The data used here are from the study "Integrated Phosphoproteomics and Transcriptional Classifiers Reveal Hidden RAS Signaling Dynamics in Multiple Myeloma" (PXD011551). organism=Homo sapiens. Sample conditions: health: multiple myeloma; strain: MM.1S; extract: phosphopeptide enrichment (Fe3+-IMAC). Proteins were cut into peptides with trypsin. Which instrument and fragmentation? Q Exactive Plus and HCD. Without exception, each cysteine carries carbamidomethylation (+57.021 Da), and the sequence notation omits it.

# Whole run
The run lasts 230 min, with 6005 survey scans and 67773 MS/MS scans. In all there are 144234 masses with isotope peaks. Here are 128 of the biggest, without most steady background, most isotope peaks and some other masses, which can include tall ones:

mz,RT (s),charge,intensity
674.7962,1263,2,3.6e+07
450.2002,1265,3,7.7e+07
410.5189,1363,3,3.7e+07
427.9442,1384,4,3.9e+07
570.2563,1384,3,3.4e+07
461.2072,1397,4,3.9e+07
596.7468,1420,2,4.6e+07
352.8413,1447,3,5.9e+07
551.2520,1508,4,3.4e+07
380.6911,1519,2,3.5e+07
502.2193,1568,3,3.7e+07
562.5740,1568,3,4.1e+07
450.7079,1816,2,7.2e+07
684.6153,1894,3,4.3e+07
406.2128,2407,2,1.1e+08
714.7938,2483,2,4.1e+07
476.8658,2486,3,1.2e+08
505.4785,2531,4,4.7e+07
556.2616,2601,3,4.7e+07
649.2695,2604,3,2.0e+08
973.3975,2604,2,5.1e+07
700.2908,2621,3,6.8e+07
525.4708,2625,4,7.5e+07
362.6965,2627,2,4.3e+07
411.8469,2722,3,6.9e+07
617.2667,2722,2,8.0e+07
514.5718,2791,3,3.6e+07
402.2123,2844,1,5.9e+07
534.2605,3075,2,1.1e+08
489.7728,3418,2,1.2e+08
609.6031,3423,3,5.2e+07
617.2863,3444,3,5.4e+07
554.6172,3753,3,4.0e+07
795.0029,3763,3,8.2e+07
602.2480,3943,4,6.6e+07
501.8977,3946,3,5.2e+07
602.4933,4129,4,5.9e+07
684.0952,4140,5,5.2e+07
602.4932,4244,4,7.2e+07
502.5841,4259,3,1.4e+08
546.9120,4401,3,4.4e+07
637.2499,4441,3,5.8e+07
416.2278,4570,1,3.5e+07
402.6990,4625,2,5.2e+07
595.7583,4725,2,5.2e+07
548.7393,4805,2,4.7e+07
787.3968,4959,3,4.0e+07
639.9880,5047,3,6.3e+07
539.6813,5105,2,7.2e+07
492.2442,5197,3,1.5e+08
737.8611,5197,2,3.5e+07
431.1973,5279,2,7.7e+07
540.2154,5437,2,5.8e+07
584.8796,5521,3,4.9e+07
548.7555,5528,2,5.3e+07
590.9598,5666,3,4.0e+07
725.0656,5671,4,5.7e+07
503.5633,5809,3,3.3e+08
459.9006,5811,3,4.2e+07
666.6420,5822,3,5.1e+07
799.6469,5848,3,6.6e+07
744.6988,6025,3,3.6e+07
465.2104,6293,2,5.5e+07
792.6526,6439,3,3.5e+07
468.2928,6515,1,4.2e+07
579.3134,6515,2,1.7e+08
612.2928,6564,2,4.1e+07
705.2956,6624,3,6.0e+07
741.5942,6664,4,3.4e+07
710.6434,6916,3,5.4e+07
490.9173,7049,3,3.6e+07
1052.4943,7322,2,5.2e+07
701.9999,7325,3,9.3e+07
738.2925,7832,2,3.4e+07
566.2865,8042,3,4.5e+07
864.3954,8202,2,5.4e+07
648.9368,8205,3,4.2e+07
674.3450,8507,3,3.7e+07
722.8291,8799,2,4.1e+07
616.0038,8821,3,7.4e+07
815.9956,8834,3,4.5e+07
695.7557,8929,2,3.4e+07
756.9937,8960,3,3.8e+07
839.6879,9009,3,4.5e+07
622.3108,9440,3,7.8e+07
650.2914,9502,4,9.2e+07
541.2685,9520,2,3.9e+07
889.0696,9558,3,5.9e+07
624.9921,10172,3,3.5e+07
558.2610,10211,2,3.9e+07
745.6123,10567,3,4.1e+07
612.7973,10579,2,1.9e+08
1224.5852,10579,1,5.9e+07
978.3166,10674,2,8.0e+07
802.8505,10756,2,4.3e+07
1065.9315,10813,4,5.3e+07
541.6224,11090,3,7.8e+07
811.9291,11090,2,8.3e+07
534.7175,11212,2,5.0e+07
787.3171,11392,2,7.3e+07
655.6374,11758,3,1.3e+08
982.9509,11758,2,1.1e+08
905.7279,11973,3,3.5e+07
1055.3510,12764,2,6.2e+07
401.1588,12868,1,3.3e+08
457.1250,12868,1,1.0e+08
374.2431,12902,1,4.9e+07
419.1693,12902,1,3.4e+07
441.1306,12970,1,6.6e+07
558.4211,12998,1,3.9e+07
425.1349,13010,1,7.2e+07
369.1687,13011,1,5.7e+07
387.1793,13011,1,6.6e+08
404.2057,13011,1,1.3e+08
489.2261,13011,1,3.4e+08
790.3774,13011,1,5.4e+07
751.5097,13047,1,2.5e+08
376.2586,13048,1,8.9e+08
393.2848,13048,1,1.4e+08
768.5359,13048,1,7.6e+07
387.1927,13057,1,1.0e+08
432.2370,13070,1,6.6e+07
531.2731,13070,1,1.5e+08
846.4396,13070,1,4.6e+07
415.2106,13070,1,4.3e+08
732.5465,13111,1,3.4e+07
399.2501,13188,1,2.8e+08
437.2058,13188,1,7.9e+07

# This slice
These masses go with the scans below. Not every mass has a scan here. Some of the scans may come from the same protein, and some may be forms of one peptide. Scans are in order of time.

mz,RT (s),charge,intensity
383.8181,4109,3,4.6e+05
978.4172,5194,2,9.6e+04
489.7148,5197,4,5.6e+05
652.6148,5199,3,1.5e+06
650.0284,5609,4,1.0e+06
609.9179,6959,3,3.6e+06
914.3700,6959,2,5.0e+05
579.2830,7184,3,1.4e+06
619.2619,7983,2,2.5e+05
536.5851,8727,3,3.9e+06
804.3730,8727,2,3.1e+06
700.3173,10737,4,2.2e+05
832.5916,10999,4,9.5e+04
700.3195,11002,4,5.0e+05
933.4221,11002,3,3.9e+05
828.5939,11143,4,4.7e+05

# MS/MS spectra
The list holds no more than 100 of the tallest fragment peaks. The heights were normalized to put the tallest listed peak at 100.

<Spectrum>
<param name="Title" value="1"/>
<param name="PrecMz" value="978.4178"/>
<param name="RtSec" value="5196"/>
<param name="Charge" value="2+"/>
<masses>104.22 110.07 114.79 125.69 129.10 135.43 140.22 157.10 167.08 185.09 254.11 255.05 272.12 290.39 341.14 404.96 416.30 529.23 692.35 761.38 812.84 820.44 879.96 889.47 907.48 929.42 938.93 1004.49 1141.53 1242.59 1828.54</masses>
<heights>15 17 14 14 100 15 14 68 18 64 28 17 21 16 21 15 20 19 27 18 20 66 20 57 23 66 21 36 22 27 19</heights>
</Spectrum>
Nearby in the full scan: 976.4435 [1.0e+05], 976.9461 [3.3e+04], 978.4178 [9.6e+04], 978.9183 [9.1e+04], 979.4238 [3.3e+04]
Interpretation: SPSSQETHDS(ph)PFCLRK
P(correct): 85%
Labelled peaks: 416.30: y3 | 820.44: y6 | 185.09: b2 | 272.12: b3 | 129.10: y1-18 | 889.47: y7-98 | 1004.49: y8-98 | 1242.59: y10-98 | 167.08: b2-18 | 254.11: b3-18 | 341.14: b4-18 | 157.10: a2 | 929.42: p-98^2 | 529.23: int PSSQE | 110.07: H immonium

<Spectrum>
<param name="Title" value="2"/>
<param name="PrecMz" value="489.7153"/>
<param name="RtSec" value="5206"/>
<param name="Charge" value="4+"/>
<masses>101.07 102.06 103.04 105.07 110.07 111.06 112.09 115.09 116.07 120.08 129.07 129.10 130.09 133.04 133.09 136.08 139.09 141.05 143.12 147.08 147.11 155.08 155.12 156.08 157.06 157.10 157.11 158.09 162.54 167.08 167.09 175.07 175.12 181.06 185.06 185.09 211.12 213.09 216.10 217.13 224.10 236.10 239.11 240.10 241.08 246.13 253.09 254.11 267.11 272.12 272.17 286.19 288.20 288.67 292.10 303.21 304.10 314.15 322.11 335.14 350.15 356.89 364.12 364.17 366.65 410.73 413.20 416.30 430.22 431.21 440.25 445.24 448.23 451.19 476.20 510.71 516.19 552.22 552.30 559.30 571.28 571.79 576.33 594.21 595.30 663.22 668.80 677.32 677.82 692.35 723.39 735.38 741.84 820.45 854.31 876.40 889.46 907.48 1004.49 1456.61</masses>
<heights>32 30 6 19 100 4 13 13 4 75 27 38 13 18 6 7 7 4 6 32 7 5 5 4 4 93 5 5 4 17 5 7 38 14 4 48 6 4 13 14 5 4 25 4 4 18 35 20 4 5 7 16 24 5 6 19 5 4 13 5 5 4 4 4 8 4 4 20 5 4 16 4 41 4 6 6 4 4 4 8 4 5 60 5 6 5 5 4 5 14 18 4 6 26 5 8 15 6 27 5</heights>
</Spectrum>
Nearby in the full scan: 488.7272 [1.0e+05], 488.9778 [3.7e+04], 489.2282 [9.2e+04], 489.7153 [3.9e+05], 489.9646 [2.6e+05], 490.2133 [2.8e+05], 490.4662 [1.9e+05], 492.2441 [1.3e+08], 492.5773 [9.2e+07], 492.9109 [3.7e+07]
Same neutral mass as scan 1, at another charge and at about the same time. The peaks in common include that scan's b2, b3, y3 and y6.
Interpretation: SPSSQETHDS(ph)PFCLRK
P(correct): 95%
Labelled peaks: 147.11: y1 | 303.21: y2 | 416.30: y3 | 576.33: y4 | 288.67: y4^2 | 723.39: y5 | 820.45: y6 | 410.73: y6^2 | 185.09: b2 | 272.12: b3 | 129.10: y1-18 | 130.09: y1-17 | 286.19: y2-17 | 559.30: y4-17 | 889.46: y7-98 | 445.24: y7-98^2 | 1004.49: y8-98 | 571.28: y9-98^2 | 167.08: b2-18 | 254.11: b3-18 | 476.20: b9-18^2 | 157.10: a2 | 147.08: int SS-28 | 157.06: int SS-18 | 175.07: int SS | 211.12: int TH-28 | 216.10: int SQ | 239.11: int TH | 253.09: int HD | 430.22: int CLR | 101.07: Q immonium | 102.06: E immonium | 110.07: H immonium | 112.09: R-17 immonium | 120.08: F immonium | 133.04: C(cam) immonium | 571.79: y9-98^2 isotope

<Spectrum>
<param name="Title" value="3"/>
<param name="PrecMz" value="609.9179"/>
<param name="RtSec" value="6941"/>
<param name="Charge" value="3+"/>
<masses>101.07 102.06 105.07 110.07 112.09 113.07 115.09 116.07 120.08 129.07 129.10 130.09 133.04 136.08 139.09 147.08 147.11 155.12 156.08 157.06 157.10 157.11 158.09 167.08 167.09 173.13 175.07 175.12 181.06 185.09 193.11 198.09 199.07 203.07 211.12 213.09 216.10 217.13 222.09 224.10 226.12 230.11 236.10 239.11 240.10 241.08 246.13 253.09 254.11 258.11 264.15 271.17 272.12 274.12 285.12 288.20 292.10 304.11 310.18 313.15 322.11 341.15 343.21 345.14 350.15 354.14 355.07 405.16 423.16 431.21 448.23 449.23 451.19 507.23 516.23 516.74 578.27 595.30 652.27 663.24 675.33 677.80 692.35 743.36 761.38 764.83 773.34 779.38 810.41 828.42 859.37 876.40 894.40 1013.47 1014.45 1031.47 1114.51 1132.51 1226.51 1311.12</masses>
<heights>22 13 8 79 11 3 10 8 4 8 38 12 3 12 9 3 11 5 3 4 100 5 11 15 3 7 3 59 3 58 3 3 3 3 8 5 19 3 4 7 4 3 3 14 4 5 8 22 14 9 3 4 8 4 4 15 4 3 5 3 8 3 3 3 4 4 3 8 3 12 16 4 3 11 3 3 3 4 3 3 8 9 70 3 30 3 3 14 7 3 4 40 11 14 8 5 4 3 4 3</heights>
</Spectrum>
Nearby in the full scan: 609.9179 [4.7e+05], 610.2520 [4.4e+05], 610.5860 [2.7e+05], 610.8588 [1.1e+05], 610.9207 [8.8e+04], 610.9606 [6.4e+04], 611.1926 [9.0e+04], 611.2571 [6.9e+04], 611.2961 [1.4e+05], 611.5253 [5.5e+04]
Relative to scan 1, this peptide measures about 128.09 Da lighter. Recurring here: that scan's b2 and b3. Moved by the same mass: scan 1's y3 to 288.20 (y2 here), y6 to 692.35 (y5 here).
Interpretation: SPSSQETHDS(ph)PFCLR
P(correct): 60%
Alternatives: SPSS(ph)QETHDSPFCLR 20%; SPSSQET(ph)HDSPFCLR 10%
Labelled peaks for the first candidate: 175.12: y1 | 288.20: y2 | 448.23: y3 | 595.30: y4 | 692.35: y5 | 185.09: b2 | 272.12: b3 | 157.11: y1-18 | 158.09: y1-17 | 271.17: y2-17 | 431.21: y3-17 | 578.27: y4-17 | 675.33: y5-17 | 761.38: y6-98 | 876.40: y7-98 | 1013.47: y8-98 | 507.23: y8-98^2 | 1114.51: y9-98 | 773.34: y13-98^2 | 167.08: b2-18 | 254.11: b3-18 | 341.15: b4-18 | 157.10: a2 | 147.08: int SS-28 | 157.06: int SS-18 | 175.07: int SS | 198.09: int SQ-18 | 211.12: int TH-28 | 216.10: int SQ | 230.11: int QE-28 | 239.11: int TH | 240.10: int QE-18 | 246.13: int CL-28 | 253.09: int HD | 258.11: int QE | 274.12: int CL | 345.14: int SQE | 354.14: int THD | 405.16: int PFC | 101.07: Q immonium | 102.06: E immonium | 110.07: H immonium | 112.09: R-17 immonium | 120.08: F immonium | 133.04: C(cam) immonium

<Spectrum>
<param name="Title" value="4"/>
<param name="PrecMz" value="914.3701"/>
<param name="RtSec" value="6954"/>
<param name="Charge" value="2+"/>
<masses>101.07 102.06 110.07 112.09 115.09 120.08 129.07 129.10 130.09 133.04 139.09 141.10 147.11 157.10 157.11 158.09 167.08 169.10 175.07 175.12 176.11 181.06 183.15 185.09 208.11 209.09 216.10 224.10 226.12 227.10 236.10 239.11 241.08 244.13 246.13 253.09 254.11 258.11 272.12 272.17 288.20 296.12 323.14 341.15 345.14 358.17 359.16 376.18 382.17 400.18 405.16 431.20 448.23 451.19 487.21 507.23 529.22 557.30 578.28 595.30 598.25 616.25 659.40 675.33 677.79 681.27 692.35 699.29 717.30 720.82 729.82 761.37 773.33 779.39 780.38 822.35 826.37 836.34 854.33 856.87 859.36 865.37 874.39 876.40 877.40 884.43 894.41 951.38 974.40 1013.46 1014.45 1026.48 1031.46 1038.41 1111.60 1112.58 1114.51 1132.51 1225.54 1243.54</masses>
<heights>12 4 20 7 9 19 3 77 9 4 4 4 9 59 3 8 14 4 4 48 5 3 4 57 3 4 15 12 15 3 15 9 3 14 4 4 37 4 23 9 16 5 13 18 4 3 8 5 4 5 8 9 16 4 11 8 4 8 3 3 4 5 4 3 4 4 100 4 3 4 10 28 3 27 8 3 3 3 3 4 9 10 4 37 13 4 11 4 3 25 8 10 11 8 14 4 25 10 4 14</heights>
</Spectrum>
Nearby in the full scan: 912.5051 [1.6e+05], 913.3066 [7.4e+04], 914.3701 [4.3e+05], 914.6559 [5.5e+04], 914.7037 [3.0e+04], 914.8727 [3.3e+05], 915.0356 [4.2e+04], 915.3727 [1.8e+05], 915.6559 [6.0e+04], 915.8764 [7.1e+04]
Compared with scan 1, the neutral mass is about 128.10 Da lighter. Shared peaks include that scan's b2 and b3. Moved by the same mass: that scan's y3 to 288.20 (y2 here), y6 to 692.35 (y5 here).
Interpretation: SPSSQETHDS(ph)PFCLR
P(correct): 98%
Labelled peaks: 175.12: y1 | 288.20: y2 | 448.23: y3 | 595.30: y4 | 692.35: y5 | 185.09: b2 | 272.12: b3 | 359.16: b4 | 487.21: b5 | 616.25: b6 | 717.30: b7 | 157.11: y1-18 | 158.09: y1-17 | 431.20: y3-17 | 675.33: y5-17 | 761.37: y6-98 | 876.40: y7-98 | 1013.46: y8-98 | 507.23: y8-98^2 | 1114.51: y9-98 | 1243.54: y10-98 | 729.82: y12-98^2 | 773.33: y13-98^2 | 167.08: b2-18 | 254.11: b3-18 | 341.15: b4-18 | 598.25: b6-18 | 699.29: b7-18 | 951.38: b9-18 | 1038.41: b10-98 | 157.10: a2 | 244.13: a3 | 175.07: int SS | 216.10: int SQ | 239.11: int TH | 253.09: int HD | 258.11: int QE | 345.14: int SQE | 400.18: int PSSQ | 405.16: int PFC | 529.22: int PSSQE | 101.07: Q immonium | 102.06: E immonium | 110.07: H immonium | 112.09: R-17 immonium | 120.08: F immonium | 133.04: C(cam) immonium

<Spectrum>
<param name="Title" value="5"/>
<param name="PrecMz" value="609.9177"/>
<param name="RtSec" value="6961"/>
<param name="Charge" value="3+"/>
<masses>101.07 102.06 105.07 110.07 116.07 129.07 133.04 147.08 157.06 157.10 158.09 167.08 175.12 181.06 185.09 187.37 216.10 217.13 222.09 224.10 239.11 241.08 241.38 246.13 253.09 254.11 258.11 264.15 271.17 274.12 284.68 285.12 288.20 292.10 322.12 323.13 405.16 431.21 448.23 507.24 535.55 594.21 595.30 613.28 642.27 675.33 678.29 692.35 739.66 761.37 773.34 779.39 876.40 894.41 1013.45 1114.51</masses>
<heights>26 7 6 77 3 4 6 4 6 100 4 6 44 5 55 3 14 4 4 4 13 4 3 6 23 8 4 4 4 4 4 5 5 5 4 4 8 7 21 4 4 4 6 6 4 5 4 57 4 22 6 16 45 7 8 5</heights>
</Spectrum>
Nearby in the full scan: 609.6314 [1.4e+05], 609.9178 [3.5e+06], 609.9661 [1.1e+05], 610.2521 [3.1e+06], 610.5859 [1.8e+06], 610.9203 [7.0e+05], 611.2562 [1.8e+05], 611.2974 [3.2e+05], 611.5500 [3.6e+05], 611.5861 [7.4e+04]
The same neutral mass as scan 4, in a different charge state and at about the same time. Shared peaks include scan 4's b2, y1, y2, y3, y4 and y5.
Interpretation: SPSSQETHDS(ph)PFCLR
P(correct): 98%
Labelled peaks: 175.12: y1 | 288.20: y2 | 448.23: y3 | 595.30: y4 | 692.35: y5 | 185.09: b2 | 158.09: y1-17 | 271.17: y2-17 | 431.21: y3-17 | 675.33: y5-17 | 761.37: y6-98 | 876.40: y7-98 | 1013.45: y8-98 | 507.24: y8-98^2 | 1114.51: y9-98 | 773.34: y13-98^2 | 167.08: b2-18 | 254.11: b3-18 | 157.10: a2 | 216.10: int SQ | 239.11: int TH | 246.13: int CL-28 | 253.09: int HD | 258.11: int QE | 274.12: int CL | 405.16: int PFC | 101.07: Q immonium | 102.06: E immonium | 110.07: H immonium | 133.04: C(cam) immonium

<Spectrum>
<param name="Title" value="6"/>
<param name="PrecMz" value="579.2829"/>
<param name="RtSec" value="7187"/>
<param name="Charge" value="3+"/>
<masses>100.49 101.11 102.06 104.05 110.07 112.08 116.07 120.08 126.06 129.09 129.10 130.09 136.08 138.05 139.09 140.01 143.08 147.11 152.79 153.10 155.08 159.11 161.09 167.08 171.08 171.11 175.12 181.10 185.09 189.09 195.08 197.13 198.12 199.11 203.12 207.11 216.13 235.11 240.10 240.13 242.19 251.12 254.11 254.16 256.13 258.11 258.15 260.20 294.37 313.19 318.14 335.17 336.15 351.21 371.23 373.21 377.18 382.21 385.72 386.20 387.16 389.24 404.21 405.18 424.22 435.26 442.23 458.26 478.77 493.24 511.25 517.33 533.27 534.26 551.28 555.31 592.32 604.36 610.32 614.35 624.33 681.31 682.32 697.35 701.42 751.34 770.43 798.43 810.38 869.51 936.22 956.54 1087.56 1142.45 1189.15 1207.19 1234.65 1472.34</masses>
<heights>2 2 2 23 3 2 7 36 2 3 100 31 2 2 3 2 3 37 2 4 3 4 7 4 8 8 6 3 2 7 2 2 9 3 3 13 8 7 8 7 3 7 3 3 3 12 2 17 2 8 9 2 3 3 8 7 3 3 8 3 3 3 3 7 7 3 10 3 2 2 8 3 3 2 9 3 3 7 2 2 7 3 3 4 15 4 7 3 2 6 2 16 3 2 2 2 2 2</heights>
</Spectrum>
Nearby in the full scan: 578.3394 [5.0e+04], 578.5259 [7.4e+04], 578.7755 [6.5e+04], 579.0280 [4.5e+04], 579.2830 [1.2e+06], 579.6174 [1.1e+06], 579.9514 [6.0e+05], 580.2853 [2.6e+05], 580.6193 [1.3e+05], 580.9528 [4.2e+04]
Interpretation: KSTSFMSVS(ph)PSKEIK
P(correct): 99%
Labelled peaks: 147.11: y1 | 260.20: y2 | 389.24: y3 | 517.33: y4 | 604.36: y5 | 701.42: y6 | 351.21: y6^2 | 216.13: b2 | 404.21: b4 | 551.28: b5 | 682.32: b6 | 129.10: y1-18 | 130.09: y1-17 | 242.19: y2-18 | 371.23: y3-18 | 770.43: y7-98 | 385.72: y7-98^2 | 869.51: y8-98 | 435.26: y8-98^2 | 956.54: y9-98 | 478.77: y9-98^2 | 1087.56: y10-98 | 1234.65: y11-98 | 198.12: b2-18 | 199.11: b2-17 | 386.20: b4-18 | 533.27: b5-18 | 534.26: b5-17 | 751.34: b7-18 | 101.11: a1 | 161.09: int ST-28 | 167.08: int PS-18 | 171.08: int ST-18 | 185.09: int PS | 189.09: int ST | 207.11: int SF-28 | 235.11: int SF | 240.13: int KE-18 | 258.15: int KE | 313.19: int PSK | 318.14: int TSF-18 | 336.15: int TSF | 442.23: int PSKE | 458.26: int SKEI | 555.31: int PSKEI | 102.06: E immonium | 104.05: M immonium | 120.08: F immonium

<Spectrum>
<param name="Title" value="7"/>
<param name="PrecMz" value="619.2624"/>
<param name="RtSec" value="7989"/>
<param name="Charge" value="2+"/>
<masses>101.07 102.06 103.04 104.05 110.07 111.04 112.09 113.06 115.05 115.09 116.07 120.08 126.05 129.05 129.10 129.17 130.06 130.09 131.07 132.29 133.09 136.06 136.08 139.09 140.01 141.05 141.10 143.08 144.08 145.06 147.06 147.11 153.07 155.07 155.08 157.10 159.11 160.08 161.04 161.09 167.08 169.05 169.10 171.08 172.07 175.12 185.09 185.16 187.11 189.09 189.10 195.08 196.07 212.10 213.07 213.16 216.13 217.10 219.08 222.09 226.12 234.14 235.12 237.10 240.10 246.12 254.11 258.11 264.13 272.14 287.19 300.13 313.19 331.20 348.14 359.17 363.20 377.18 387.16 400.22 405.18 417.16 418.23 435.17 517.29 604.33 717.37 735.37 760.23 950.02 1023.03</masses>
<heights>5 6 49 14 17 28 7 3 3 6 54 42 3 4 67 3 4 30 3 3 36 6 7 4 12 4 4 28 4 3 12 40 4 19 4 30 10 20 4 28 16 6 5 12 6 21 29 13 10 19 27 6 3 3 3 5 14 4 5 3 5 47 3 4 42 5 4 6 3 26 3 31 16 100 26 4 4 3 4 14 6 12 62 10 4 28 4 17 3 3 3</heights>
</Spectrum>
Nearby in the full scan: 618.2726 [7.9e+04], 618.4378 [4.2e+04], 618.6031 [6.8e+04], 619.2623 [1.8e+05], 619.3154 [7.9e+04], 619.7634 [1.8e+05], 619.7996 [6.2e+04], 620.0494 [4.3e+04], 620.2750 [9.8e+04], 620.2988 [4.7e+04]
Interpretation: STS(ph)FMSVSPSK
P(correct): 80%
Alternatives: ST(ph)SFMSVSPSK 15%; S(ph)TSFMSVSPSK 5%
Labelled peaks for the first candidate: 147.11: y1 | 234.14: y2 | 331.20: y3 | 418.23: y4 | 517.29: y5 | 604.33: y6 | 735.37: y7 | 189.09: b2 | 129.10: y1-18 | 130.09: y1-17 | 216.13: y2-18 | 313.19: y3-18 | 400.22: y4-18 | 717.37: y7-18 | 171.08: b2-18 | 258.11: b3-98 | 405.18: b4-98 | 161.09: a2 | 104.05: M immonium | 120.08: F immonium

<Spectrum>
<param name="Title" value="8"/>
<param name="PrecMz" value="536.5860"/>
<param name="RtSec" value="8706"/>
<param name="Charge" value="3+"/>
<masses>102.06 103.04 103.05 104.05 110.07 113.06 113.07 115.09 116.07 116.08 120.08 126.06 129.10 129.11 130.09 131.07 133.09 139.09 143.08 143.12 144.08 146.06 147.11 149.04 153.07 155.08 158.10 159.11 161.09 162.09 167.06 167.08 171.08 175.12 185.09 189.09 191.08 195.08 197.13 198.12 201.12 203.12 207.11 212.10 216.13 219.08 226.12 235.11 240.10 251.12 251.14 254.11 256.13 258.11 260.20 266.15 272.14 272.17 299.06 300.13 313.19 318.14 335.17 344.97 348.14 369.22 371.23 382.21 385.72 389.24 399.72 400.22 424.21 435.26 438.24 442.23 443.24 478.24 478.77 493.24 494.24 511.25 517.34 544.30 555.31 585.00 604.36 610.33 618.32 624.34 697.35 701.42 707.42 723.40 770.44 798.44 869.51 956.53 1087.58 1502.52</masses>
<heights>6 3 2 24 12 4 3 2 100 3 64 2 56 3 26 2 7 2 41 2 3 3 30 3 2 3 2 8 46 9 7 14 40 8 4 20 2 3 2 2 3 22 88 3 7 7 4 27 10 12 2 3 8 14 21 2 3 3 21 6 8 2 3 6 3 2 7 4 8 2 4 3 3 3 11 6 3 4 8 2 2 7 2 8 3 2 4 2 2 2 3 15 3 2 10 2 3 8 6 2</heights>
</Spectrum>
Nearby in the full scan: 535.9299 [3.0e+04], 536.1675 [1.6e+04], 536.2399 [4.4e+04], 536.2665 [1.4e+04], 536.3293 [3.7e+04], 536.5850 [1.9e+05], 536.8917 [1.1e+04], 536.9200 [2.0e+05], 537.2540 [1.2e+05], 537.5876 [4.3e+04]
Relative to scan 6, the neutral mass is about 128.09 Da lighter. The peaks in common include that scan's y1, y2, y3, y4, y5 and y6.
Interpretation: STSFMSVS(ph)PSKEIK
P(correct): 99%
Labelled peaks: 147.11: y1 | 260.20: y2 | 389.24: y3 | 517.34: y4 | 604.36: y5 | 701.42: y6 | 189.09: b2 | 129.10: y1-18 | 130.09: y1-17 | 371.23: y3-18 | 770.44: y7-98 | 385.72: y7-98^2 | 869.51: y8-98 | 435.26: y8-98^2 | 956.53: y9-98 | 478.77: y9-98^2 | 1087.58: y10-98 | 544.30: y10-98^2 | 171.08: b2-18 | 258.11: b3-18 | 161.09: a2 | 313.19: int PSK | 442.23: int PSKE | 555.31: int PSKEI | 102.06: E immonium | 104.05: M immonium | 120.08: F immonium

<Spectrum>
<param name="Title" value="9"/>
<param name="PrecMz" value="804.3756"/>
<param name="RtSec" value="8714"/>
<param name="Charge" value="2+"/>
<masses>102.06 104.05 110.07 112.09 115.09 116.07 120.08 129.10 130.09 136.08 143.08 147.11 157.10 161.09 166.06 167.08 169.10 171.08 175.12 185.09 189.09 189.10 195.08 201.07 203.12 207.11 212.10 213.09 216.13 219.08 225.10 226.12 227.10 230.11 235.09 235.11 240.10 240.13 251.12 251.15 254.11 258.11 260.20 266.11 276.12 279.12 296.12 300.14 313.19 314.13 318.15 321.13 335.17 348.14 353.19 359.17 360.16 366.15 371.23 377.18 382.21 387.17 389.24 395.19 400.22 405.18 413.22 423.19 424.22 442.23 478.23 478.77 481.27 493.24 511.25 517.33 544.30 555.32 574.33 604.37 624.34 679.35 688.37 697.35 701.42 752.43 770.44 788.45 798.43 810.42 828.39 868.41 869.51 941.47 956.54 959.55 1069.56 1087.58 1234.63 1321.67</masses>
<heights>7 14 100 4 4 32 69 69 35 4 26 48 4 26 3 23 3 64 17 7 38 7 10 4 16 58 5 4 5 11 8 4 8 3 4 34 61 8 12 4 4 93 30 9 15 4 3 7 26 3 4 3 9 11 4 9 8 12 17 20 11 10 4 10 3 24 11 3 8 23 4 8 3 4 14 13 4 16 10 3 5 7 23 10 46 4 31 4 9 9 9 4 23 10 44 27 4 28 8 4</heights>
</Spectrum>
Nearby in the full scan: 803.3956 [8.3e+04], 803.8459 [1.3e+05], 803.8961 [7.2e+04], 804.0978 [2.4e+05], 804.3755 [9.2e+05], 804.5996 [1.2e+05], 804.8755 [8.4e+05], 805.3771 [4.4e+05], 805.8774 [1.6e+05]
The same neutral mass as scan 8, in a different charge state and at about the same time. The peaks in common include that scan's b2, y1, y2, y3, y4, y5 and y6.
Interpretation: STSFMSVS(ph)PSKEIK
P(correct): 90%
Alternatives: STSFMS(ph)VSPSKEIK 5%
Labelled peaks for the first candidate: 147.11: y1 | 260.20: y2 | 389.24: y3 | 517.33: y4 | 604.37: y5 | 701.42: y6 | 868.41: y7 | 189.09: b2 | 276.12: b3 | 423.19: b4 | 129.10: y1-18 | 130.09: y1-17 | 371.23: y3-18 | 770.44: y7-98 | 869.51: y8-98 | 956.54: y9-98 | 478.77: y9-98^2 | 1087.58: y10-98 | 544.30: y10-98^2 | 1321.67: y12-98 | 171.08: b2-18 | 258.11: b3-18 | 405.18: b4-18 | 161.09: a2 | 395.19: a4 | 157.10: int PS-28 | 167.08: int PS-18 | 185.09: int PS | 201.07: int MS-18 | 207.11: int SF-28 | 216.13: int SK | 219.08: int MS | 235.11: int SF | 251.12: int FM-28 | 279.12: int FM | 300.14: int MSV-18 | 313.19: int PSK | 318.15: int MSV | 348.14: int SFM-18 | 366.15: int SFM | 442.23: int PSKE | 555.32: int PSKEI | 102.06: E immonium | 104.05: M immonium | 120.08: F immonium

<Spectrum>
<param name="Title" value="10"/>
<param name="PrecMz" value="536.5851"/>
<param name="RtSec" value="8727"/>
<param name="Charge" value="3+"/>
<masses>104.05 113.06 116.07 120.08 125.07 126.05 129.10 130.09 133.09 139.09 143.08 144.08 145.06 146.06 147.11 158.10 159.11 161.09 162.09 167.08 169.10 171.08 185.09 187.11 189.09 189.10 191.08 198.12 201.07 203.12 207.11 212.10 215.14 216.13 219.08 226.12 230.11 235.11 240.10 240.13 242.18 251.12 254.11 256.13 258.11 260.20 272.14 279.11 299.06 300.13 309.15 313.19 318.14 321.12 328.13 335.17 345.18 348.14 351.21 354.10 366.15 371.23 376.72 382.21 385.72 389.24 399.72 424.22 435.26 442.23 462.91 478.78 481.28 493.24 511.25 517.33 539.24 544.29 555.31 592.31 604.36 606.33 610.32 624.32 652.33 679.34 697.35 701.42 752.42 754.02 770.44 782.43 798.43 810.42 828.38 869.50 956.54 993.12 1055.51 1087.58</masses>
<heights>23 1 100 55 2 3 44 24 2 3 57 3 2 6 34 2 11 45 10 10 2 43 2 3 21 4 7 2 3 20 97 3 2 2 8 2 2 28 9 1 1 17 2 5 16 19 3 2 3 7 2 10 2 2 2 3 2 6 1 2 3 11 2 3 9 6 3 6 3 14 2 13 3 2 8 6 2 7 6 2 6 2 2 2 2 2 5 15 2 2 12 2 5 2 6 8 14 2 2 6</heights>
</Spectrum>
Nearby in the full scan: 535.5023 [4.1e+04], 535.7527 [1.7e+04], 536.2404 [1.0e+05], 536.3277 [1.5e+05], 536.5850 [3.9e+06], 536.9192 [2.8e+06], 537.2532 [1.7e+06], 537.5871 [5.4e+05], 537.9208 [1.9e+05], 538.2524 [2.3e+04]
The same precursor as scan 8 and at about the same time. Shared peaks include scan 8's b2, y1, y2, y3, y4, y5 and y6.
Interpretation: STSFMSVS(ph)PSKEIK
P(correct): 99%
Labelled peaks: 147.11: y1 | 260.20: y2 | 389.24: y3 | 517.33: y4 | 604.36: y5 | 701.42: y6 | 351.21: y6^2 | 189.09: b2 | 129.10: y1-18 | 130.09: y1-17 | 242.18: y2-18 | 371.23: y3-18 | 770.44: y7-98 | 385.72: y7-98^2 | 869.50: y8-98 | 435.26: y8-98^2 | 956.54: y9-98 | 478.78: y9-98^2 | 1087.58: y10-98 | 544.29: y10-98^2 | 171.08: b2-18 | 258.11: b3-18 | 161.09: a2 | 313.19: int PSK | 345.18: int SKE | 348.14: int SFM-18 | 354.10: int SVS(ph) | 366.15: int SFM | 442.23: int PSKE | 555.31: int PSKEI | 104.05: M immonium | 120.08: F immonium

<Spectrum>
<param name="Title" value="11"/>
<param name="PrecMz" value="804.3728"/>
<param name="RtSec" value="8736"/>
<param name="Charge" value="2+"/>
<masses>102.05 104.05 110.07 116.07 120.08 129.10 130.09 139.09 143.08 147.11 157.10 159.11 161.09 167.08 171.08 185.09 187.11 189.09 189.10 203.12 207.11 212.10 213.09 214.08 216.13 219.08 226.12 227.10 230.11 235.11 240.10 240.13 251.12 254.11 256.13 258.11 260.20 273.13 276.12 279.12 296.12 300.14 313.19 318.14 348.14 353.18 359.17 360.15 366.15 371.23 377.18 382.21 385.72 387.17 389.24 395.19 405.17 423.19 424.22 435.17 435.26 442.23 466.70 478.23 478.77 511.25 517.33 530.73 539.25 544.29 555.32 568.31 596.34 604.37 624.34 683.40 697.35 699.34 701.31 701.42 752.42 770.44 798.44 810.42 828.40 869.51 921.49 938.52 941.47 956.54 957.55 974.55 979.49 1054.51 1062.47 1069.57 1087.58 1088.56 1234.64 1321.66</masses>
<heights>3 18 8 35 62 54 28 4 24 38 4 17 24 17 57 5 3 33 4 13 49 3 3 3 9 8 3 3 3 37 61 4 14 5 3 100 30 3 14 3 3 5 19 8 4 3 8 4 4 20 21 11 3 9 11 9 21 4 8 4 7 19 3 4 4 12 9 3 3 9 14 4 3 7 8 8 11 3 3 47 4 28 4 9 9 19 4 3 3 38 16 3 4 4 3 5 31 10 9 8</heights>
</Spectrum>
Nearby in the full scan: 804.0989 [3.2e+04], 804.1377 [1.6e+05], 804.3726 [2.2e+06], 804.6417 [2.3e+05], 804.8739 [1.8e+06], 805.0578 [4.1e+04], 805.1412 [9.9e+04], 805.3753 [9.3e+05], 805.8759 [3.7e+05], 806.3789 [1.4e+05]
The same neutral mass as scan 10, at another charge and at about the same time. Recurring here: scan 10's b2, y1, y2, y3, y4, y5 and y6.
Interpretation: STSFMSVS(ph)PSKEIK
P(correct): 99%
Labelled peaks: 147.11: y1 | 260.20: y2 | 389.24: y3 | 517.33: y4 | 604.37: y5 | 701.42: y6 | 189.09: b2 | 276.12: b3 | 423.19: b4 | 129.10: y1-18 | 130.09: y1-17 | 371.23: y3-18 | 683.40: y6-18 | 770.44: y7-98 | 385.72: y7-98^2 | 869.51: y8-98 | 435.26: y8-98^2 | 956.54: y9-98 | 478.77: y9-98^2 | 1087.58: y10-98 | 544.29: y10-98^2 | 1234.64: y11-98 | 171.08: b2-18 | 258.11: b3-18 | 405.17: b4-18 | 161.09: a2 | 395.19: a4 | 157.10: int PS-28 | 159.11: int SV-28 | 167.08: int PS-18 | 185.09: int PS | 187.11: int SV | 207.11: int SF-28 | 216.13: int SK | 219.08: int MS | 235.11: int SF | 251.12: int FM-28 | 279.12: int FM | 313.19: int PSK | 348.14: int SFM-18 | 366.15: int SFM | 442.23: int PSKE | 555.32: int PSKEI | 102.05: E immonium | 104.05: M immonium | 120.08: F immonium

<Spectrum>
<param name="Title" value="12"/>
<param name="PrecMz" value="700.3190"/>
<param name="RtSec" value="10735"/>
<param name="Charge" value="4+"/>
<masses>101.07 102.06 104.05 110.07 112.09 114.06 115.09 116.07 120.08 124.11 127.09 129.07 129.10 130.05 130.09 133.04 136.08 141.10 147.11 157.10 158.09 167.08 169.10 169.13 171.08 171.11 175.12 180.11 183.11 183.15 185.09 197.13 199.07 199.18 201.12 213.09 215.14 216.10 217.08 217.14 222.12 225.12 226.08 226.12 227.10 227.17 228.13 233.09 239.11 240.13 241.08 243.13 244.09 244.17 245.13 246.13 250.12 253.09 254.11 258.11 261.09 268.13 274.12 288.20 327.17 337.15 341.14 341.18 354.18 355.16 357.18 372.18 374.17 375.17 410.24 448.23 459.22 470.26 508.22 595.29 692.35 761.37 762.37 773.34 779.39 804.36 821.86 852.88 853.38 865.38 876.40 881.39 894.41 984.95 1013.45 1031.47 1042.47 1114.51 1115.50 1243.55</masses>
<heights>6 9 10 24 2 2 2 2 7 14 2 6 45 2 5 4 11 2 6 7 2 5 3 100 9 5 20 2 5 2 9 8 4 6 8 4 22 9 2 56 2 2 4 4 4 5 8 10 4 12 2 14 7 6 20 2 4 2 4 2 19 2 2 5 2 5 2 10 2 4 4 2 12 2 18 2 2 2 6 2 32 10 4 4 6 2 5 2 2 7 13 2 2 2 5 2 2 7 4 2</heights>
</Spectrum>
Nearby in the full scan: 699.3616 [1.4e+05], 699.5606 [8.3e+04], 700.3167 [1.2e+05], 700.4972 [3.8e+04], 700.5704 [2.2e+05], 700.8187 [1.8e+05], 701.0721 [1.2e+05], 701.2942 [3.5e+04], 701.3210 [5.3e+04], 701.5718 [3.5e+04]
Interpretation: LMELLNEKSPSSQET(ph)HDSPFCLR
P(correct): 35%
Alternatives: LMELLNEKSPSSQETHDS(ph)PFCLR 30%; LMELLNEKSPS(ph)SQETHDSPFCLR 20%; LMELLNEKSPSS(ph)QETHDSPFCLR 15%
Labelled peaks for the first candidate: 175.12: y1 | 288.20: y2 | 448.23: y3 | 692.35: y5 | 779.39: y6 | 894.41: y7 | 1031.47: y8 | 245.13: b2 | 374.17: b3 | 158.09: y1-17 | 761.37: y6-18 | 762.37: y6-17 | 876.40: y7-18 | 1013.45: y8-18 | 1114.51: y9-98 | 1243.55: y10-98 | 773.34: y13-98^2 | 821.86: y14-98^2 | 865.38: y15-98^2 | 217.14: a2 | 354.18: int NEK-18 | 357.18: int LNE | 372.18: int NEK | 459.22: int NEKS | 470.26: int ELLN | 101.07: Q immonium | 102.06: E immonium | 104.05: M immonium | 110.07: H immonium | 112.09: R-17 immonium | 120.08: F immonium | 133.04: C(cam) immonium

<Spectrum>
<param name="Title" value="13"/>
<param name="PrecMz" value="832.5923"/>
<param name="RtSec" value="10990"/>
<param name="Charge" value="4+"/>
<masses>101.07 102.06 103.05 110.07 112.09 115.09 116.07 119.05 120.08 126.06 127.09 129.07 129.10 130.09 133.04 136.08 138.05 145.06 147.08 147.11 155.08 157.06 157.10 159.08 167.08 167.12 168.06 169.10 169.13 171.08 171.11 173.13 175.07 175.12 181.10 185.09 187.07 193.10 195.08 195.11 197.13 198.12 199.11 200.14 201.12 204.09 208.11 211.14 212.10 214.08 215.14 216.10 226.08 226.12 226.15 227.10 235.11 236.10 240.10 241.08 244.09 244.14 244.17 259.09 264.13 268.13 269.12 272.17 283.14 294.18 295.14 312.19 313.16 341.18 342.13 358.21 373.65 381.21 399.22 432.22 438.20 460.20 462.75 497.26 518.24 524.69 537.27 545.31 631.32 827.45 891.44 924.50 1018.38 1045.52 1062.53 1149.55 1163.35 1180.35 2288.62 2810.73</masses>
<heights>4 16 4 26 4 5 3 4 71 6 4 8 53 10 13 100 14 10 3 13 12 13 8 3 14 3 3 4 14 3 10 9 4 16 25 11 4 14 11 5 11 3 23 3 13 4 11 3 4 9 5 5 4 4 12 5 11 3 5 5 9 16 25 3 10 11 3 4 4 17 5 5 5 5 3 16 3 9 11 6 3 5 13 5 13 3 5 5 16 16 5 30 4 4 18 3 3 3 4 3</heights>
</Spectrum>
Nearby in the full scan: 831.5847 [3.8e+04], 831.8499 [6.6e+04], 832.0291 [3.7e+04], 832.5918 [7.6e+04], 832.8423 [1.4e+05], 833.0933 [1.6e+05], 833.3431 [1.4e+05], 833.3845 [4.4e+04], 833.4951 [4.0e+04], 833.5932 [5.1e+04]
Interpretation: RSS(ph)M(ox)SSCGSSGYFSSSPTLSSS(ph)PPVLCNPK
P(correct): 25%
Alternatives: RSSM(ox)SSCGSSGYFSSS(ph)PTLSSS(ph)PPVLCNPK 10%; RS(ph)SM(ox)SSCGSSGYFSSSPTLSSS(ph)PPVLCNPK 5%
Labelled peaks for the first candidate: 147.11: y1 | 244.17: y2 | 358.21: y3 | 518.24: y4 | 631.32: y5 | 827.45: y7 | 924.50: y8 | 462.75: y8^2 | 244.14: b2 | 129.10: y1-18 | 130.09: y1-17 | 226.15: y2-18 | 341.18: y3-17 | 497.26: y9-98^2 | 460.20: b4-98 | 1163.35: b11-17 | 294.18: int PPV | 312.19: int PTL | 399.22: int SPTL | 112.09: R-17 immonium | 120.08: F immonium | 133.04: C(cam) immonium | 136.08: Y immonium

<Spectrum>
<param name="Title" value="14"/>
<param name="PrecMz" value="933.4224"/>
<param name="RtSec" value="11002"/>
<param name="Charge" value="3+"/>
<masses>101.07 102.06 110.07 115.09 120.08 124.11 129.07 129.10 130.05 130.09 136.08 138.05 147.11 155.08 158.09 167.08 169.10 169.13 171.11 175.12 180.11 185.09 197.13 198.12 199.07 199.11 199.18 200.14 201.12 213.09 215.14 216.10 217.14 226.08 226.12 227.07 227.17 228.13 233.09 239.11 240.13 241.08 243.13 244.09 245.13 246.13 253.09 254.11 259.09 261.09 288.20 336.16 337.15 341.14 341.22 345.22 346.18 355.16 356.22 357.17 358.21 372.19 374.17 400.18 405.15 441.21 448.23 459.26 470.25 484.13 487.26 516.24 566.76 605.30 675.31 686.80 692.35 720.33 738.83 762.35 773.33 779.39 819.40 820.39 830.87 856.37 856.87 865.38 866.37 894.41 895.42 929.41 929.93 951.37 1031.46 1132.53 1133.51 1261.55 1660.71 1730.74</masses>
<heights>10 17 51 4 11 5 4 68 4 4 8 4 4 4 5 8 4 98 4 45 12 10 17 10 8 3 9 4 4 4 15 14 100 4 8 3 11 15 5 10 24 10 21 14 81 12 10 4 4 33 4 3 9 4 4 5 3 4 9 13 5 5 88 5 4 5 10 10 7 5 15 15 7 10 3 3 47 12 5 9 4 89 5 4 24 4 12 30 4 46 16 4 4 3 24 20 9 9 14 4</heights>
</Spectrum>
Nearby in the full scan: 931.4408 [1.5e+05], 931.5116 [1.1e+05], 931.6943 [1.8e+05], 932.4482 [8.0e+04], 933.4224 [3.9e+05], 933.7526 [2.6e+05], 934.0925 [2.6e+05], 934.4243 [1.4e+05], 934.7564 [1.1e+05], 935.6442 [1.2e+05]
Against scan 5, the neutral mass is about 970.51 Da heavier. The peaks in common include that scan's y1, y2, y3 and y5.
Interpretation: LMELLNEKS(ph)PSSQETHDSPFCLR
P(correct): 98%
Labelled peaks: 175.12: y1 | 288.20: y2 | 448.23: y3 | 692.35: y5 | 779.39: y6 | 894.41: y7 | 1031.46: y8 | 516.24: y8^2 | 1132.53: y9 | 566.76: y9^2 | 1261.55: y10 | 738.83: y12^2 | 830.87: y14^2 | 245.13: b2 | 374.17: b3 | 487.26: b4 | 158.09: y1-17 | 762.35: y6-17 | 686.80: y11-17^2 | 865.38: y15-98^2 | 217.14: a2 | 346.18: a3 | 167.08: int PS-18 | 185.09: int PS | 199.18: int LL-28 | 200.14: int LN-28 | 215.14: int EL-28 | 216.10: int SQ | 226.08: int NE-18 | 227.17: int LL | 228.13: int LN | 233.09: int ME-28 | 239.11: int TH | 243.13: int EL | 244.09: int NE | 253.09: int HD | 261.09: int ME | 341.22: int LLN | 356.22: int ELL | 357.17: int LNE | 372.19: int NEK | 400.18: int PSSQ | 405.15: int PFC | 101.07: Q immonium | 102.06: E immonium | 110.07: H immonium | 120.08: F immonium

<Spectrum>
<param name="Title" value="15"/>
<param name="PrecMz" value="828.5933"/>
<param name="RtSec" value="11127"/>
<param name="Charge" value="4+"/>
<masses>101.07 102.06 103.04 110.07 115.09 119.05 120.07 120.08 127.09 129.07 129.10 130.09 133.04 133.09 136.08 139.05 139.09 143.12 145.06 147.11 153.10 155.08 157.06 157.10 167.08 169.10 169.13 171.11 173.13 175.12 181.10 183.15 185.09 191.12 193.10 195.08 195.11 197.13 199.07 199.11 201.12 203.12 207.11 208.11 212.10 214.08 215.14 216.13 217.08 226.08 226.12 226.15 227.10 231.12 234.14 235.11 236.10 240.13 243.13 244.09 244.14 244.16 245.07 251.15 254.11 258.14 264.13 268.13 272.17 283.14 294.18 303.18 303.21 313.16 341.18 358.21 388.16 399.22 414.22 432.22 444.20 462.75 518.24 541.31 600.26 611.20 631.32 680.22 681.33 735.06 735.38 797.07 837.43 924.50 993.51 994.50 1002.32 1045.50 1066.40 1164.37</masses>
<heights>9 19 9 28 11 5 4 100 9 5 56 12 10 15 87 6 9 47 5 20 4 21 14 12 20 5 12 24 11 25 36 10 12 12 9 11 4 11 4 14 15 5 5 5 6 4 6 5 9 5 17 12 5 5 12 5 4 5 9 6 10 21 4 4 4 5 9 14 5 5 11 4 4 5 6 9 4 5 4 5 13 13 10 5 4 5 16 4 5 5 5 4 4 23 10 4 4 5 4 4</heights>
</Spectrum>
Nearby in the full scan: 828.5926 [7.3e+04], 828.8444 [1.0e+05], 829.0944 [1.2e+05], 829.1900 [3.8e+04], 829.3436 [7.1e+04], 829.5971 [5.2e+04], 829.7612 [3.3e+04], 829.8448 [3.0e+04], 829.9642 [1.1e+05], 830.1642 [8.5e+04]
Interpretation: RSS(ph)MSSCGSSGYFSSS(ph)PTLSSSPPVLCNPK
P(correct): 20%
Alternatives: RSS(ph)MSSCGSSGYFSSSPTLSSS(ph)PPVLCNPK 10%; RSS(ph)MSSCGSSGYFSSSPTLS(ph)SSPPVLCNPK 5%; RSS(ph)MSSCGSSGYFS(ph)SSPTLSSSPPVLCNPK 5%
Labelled peaks for the first candidate: 147.11: y1 | 244.16: y2 | 358.21: y3 | 518.24: y4 | 631.32: y5 | 414.22: y7^2 | 924.50: y8 | 462.75: y8^2 | 244.14: b2 | 1164.37: b11 | 129.10: y1-18 | 130.09: y1-17 | 226.15: y2-18 | 341.18: y3-17 | 993.51: y9-18 | 994.50: y9-17 | 444.20: b4-98 | 611.20: b5-18 | 1002.32: b9-18 | 1066.40: b11-98 | 294.18: int PPV | 388.16: int LCN | 399.22: int PTLS | 681.33: int PPVLCN | 120.08: F immonium | 133.04: C(cam) immonium | 136.08: Y immonium

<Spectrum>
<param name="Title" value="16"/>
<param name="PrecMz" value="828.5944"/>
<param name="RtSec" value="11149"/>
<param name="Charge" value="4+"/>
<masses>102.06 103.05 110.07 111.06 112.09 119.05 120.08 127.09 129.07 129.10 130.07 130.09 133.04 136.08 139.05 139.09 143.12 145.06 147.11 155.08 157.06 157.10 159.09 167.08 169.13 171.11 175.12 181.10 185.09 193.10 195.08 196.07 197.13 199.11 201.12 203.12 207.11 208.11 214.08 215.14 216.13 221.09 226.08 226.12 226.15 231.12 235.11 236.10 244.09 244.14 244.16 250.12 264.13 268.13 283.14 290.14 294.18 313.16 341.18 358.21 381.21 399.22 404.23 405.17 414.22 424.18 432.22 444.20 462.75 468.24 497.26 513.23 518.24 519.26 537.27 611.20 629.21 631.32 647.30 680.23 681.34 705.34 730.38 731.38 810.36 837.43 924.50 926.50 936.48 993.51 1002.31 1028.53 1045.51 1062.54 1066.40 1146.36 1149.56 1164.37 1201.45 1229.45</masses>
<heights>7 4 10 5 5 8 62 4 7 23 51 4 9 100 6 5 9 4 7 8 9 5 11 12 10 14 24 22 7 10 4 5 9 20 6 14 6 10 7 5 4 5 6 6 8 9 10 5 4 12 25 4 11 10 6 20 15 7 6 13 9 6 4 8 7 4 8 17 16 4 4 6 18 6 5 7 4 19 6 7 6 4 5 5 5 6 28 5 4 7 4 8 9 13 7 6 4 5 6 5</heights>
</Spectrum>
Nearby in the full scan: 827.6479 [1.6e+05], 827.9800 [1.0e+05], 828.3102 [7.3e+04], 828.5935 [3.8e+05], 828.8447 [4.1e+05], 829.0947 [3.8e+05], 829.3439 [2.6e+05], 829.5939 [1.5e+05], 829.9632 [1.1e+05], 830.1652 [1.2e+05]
Interpretation: RSS(ph)MSSCGSSGYFSSSPTLSSS(ph)PPVLCNPK
P(correct): 55%
Alternatives: RS(ph)SMSSCGSSGYFSSSPTLSSS(ph)PPVLCNPK 10%; RSS(ph)MSSCGSSGYFSSS(ph)PTLSSSPPVLCNPK 10%
Labelled peaks for the first candidate: 147.11: y1 | 244.16: y2 | 358.21: y3 | 518.24: y4 | 631.32: y5 | 730.38: y6 | 414.22: y7^2 | 924.50: y8 | 462.75: y8^2 | 244.14: b2 | 629.21: b5 | 1164.37: b11 | 129.10: y1-18 | 130.09: y1-17 | 226.15: y2-18 | 341.18: y3-17 | 993.51: y9-98 | 497.26: y9-98^2 | 313.16: b3-98 | 444.20: b4-98 | 611.20: b5-18 | 1002.31: b9-18 | 1066.40: b11-98 | 1146.36: b11-18 | 1229.45: b12-98 | 294.18: int PPV | 399.22: int SPTL | 681.34: int PPVLCN | 112.09: R-17 immonium | 120.08: F immonium | 133.04: C(cam) immonium | 136.08: Y immonium

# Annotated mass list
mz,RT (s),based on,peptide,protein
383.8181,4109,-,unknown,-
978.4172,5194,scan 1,SPSSQETHDS(ph)PFCLRK,DEPTOR
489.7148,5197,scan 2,SPSSQETHDS(ph)PFCLRK,DEPTOR
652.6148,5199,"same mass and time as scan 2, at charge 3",SPSSQETHDS(ph)PFCLRK,DEPTOR
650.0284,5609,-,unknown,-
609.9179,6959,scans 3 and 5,SPSSQETHDS(ph)PFCLR,DEPTOR
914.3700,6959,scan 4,SPSSQETHDS(ph)PFCLR,DEPTOR
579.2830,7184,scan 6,KSTSFMSVS(ph)PSKEIK,DEPTOR
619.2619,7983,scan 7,STS(ph)FMSVSPSK (site uncertain),DEPTOR
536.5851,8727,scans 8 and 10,STSFMSVS(ph)PSKEIK,DEPTOR
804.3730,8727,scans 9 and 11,STSFMSVS(ph)PSKEIK,DEPTOR
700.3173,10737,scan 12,LMELLNEKSPSSQET(ph)HDSPFCLR (site uncertain),DEPTOR
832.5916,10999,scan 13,RSS(ph)M(ox)SSCGSSGYFSSSPTLSSS(ph)PPVLCNPK (only a guess),"DEPTOR, if the peptide is right"
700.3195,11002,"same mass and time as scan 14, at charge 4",LMELLNEKS(ph)PSSQETHDSPFCLR,DEPTOR
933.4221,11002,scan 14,LMELLNEKS(ph)PSSQETHDSPFCLR,DEPTOR
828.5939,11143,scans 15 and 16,RSS(ph)MSSCGSSGYFSSSPTLSSS(ph)PPVLCNPK (uncertain),"DEPTOR, if the peptide is right"

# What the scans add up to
- Scans 1, 2, 3, 4, 5, 6, 7, 8, 9, 10, 11, 12 and 14: 6 peptides of DEP domain-containing mTOR-interacting protein (DEPTOR, Q8TB45). These scans cover residues 227-250 and 257-271 of its 409 residues. Scans 13, 15 and 16 may belong here too.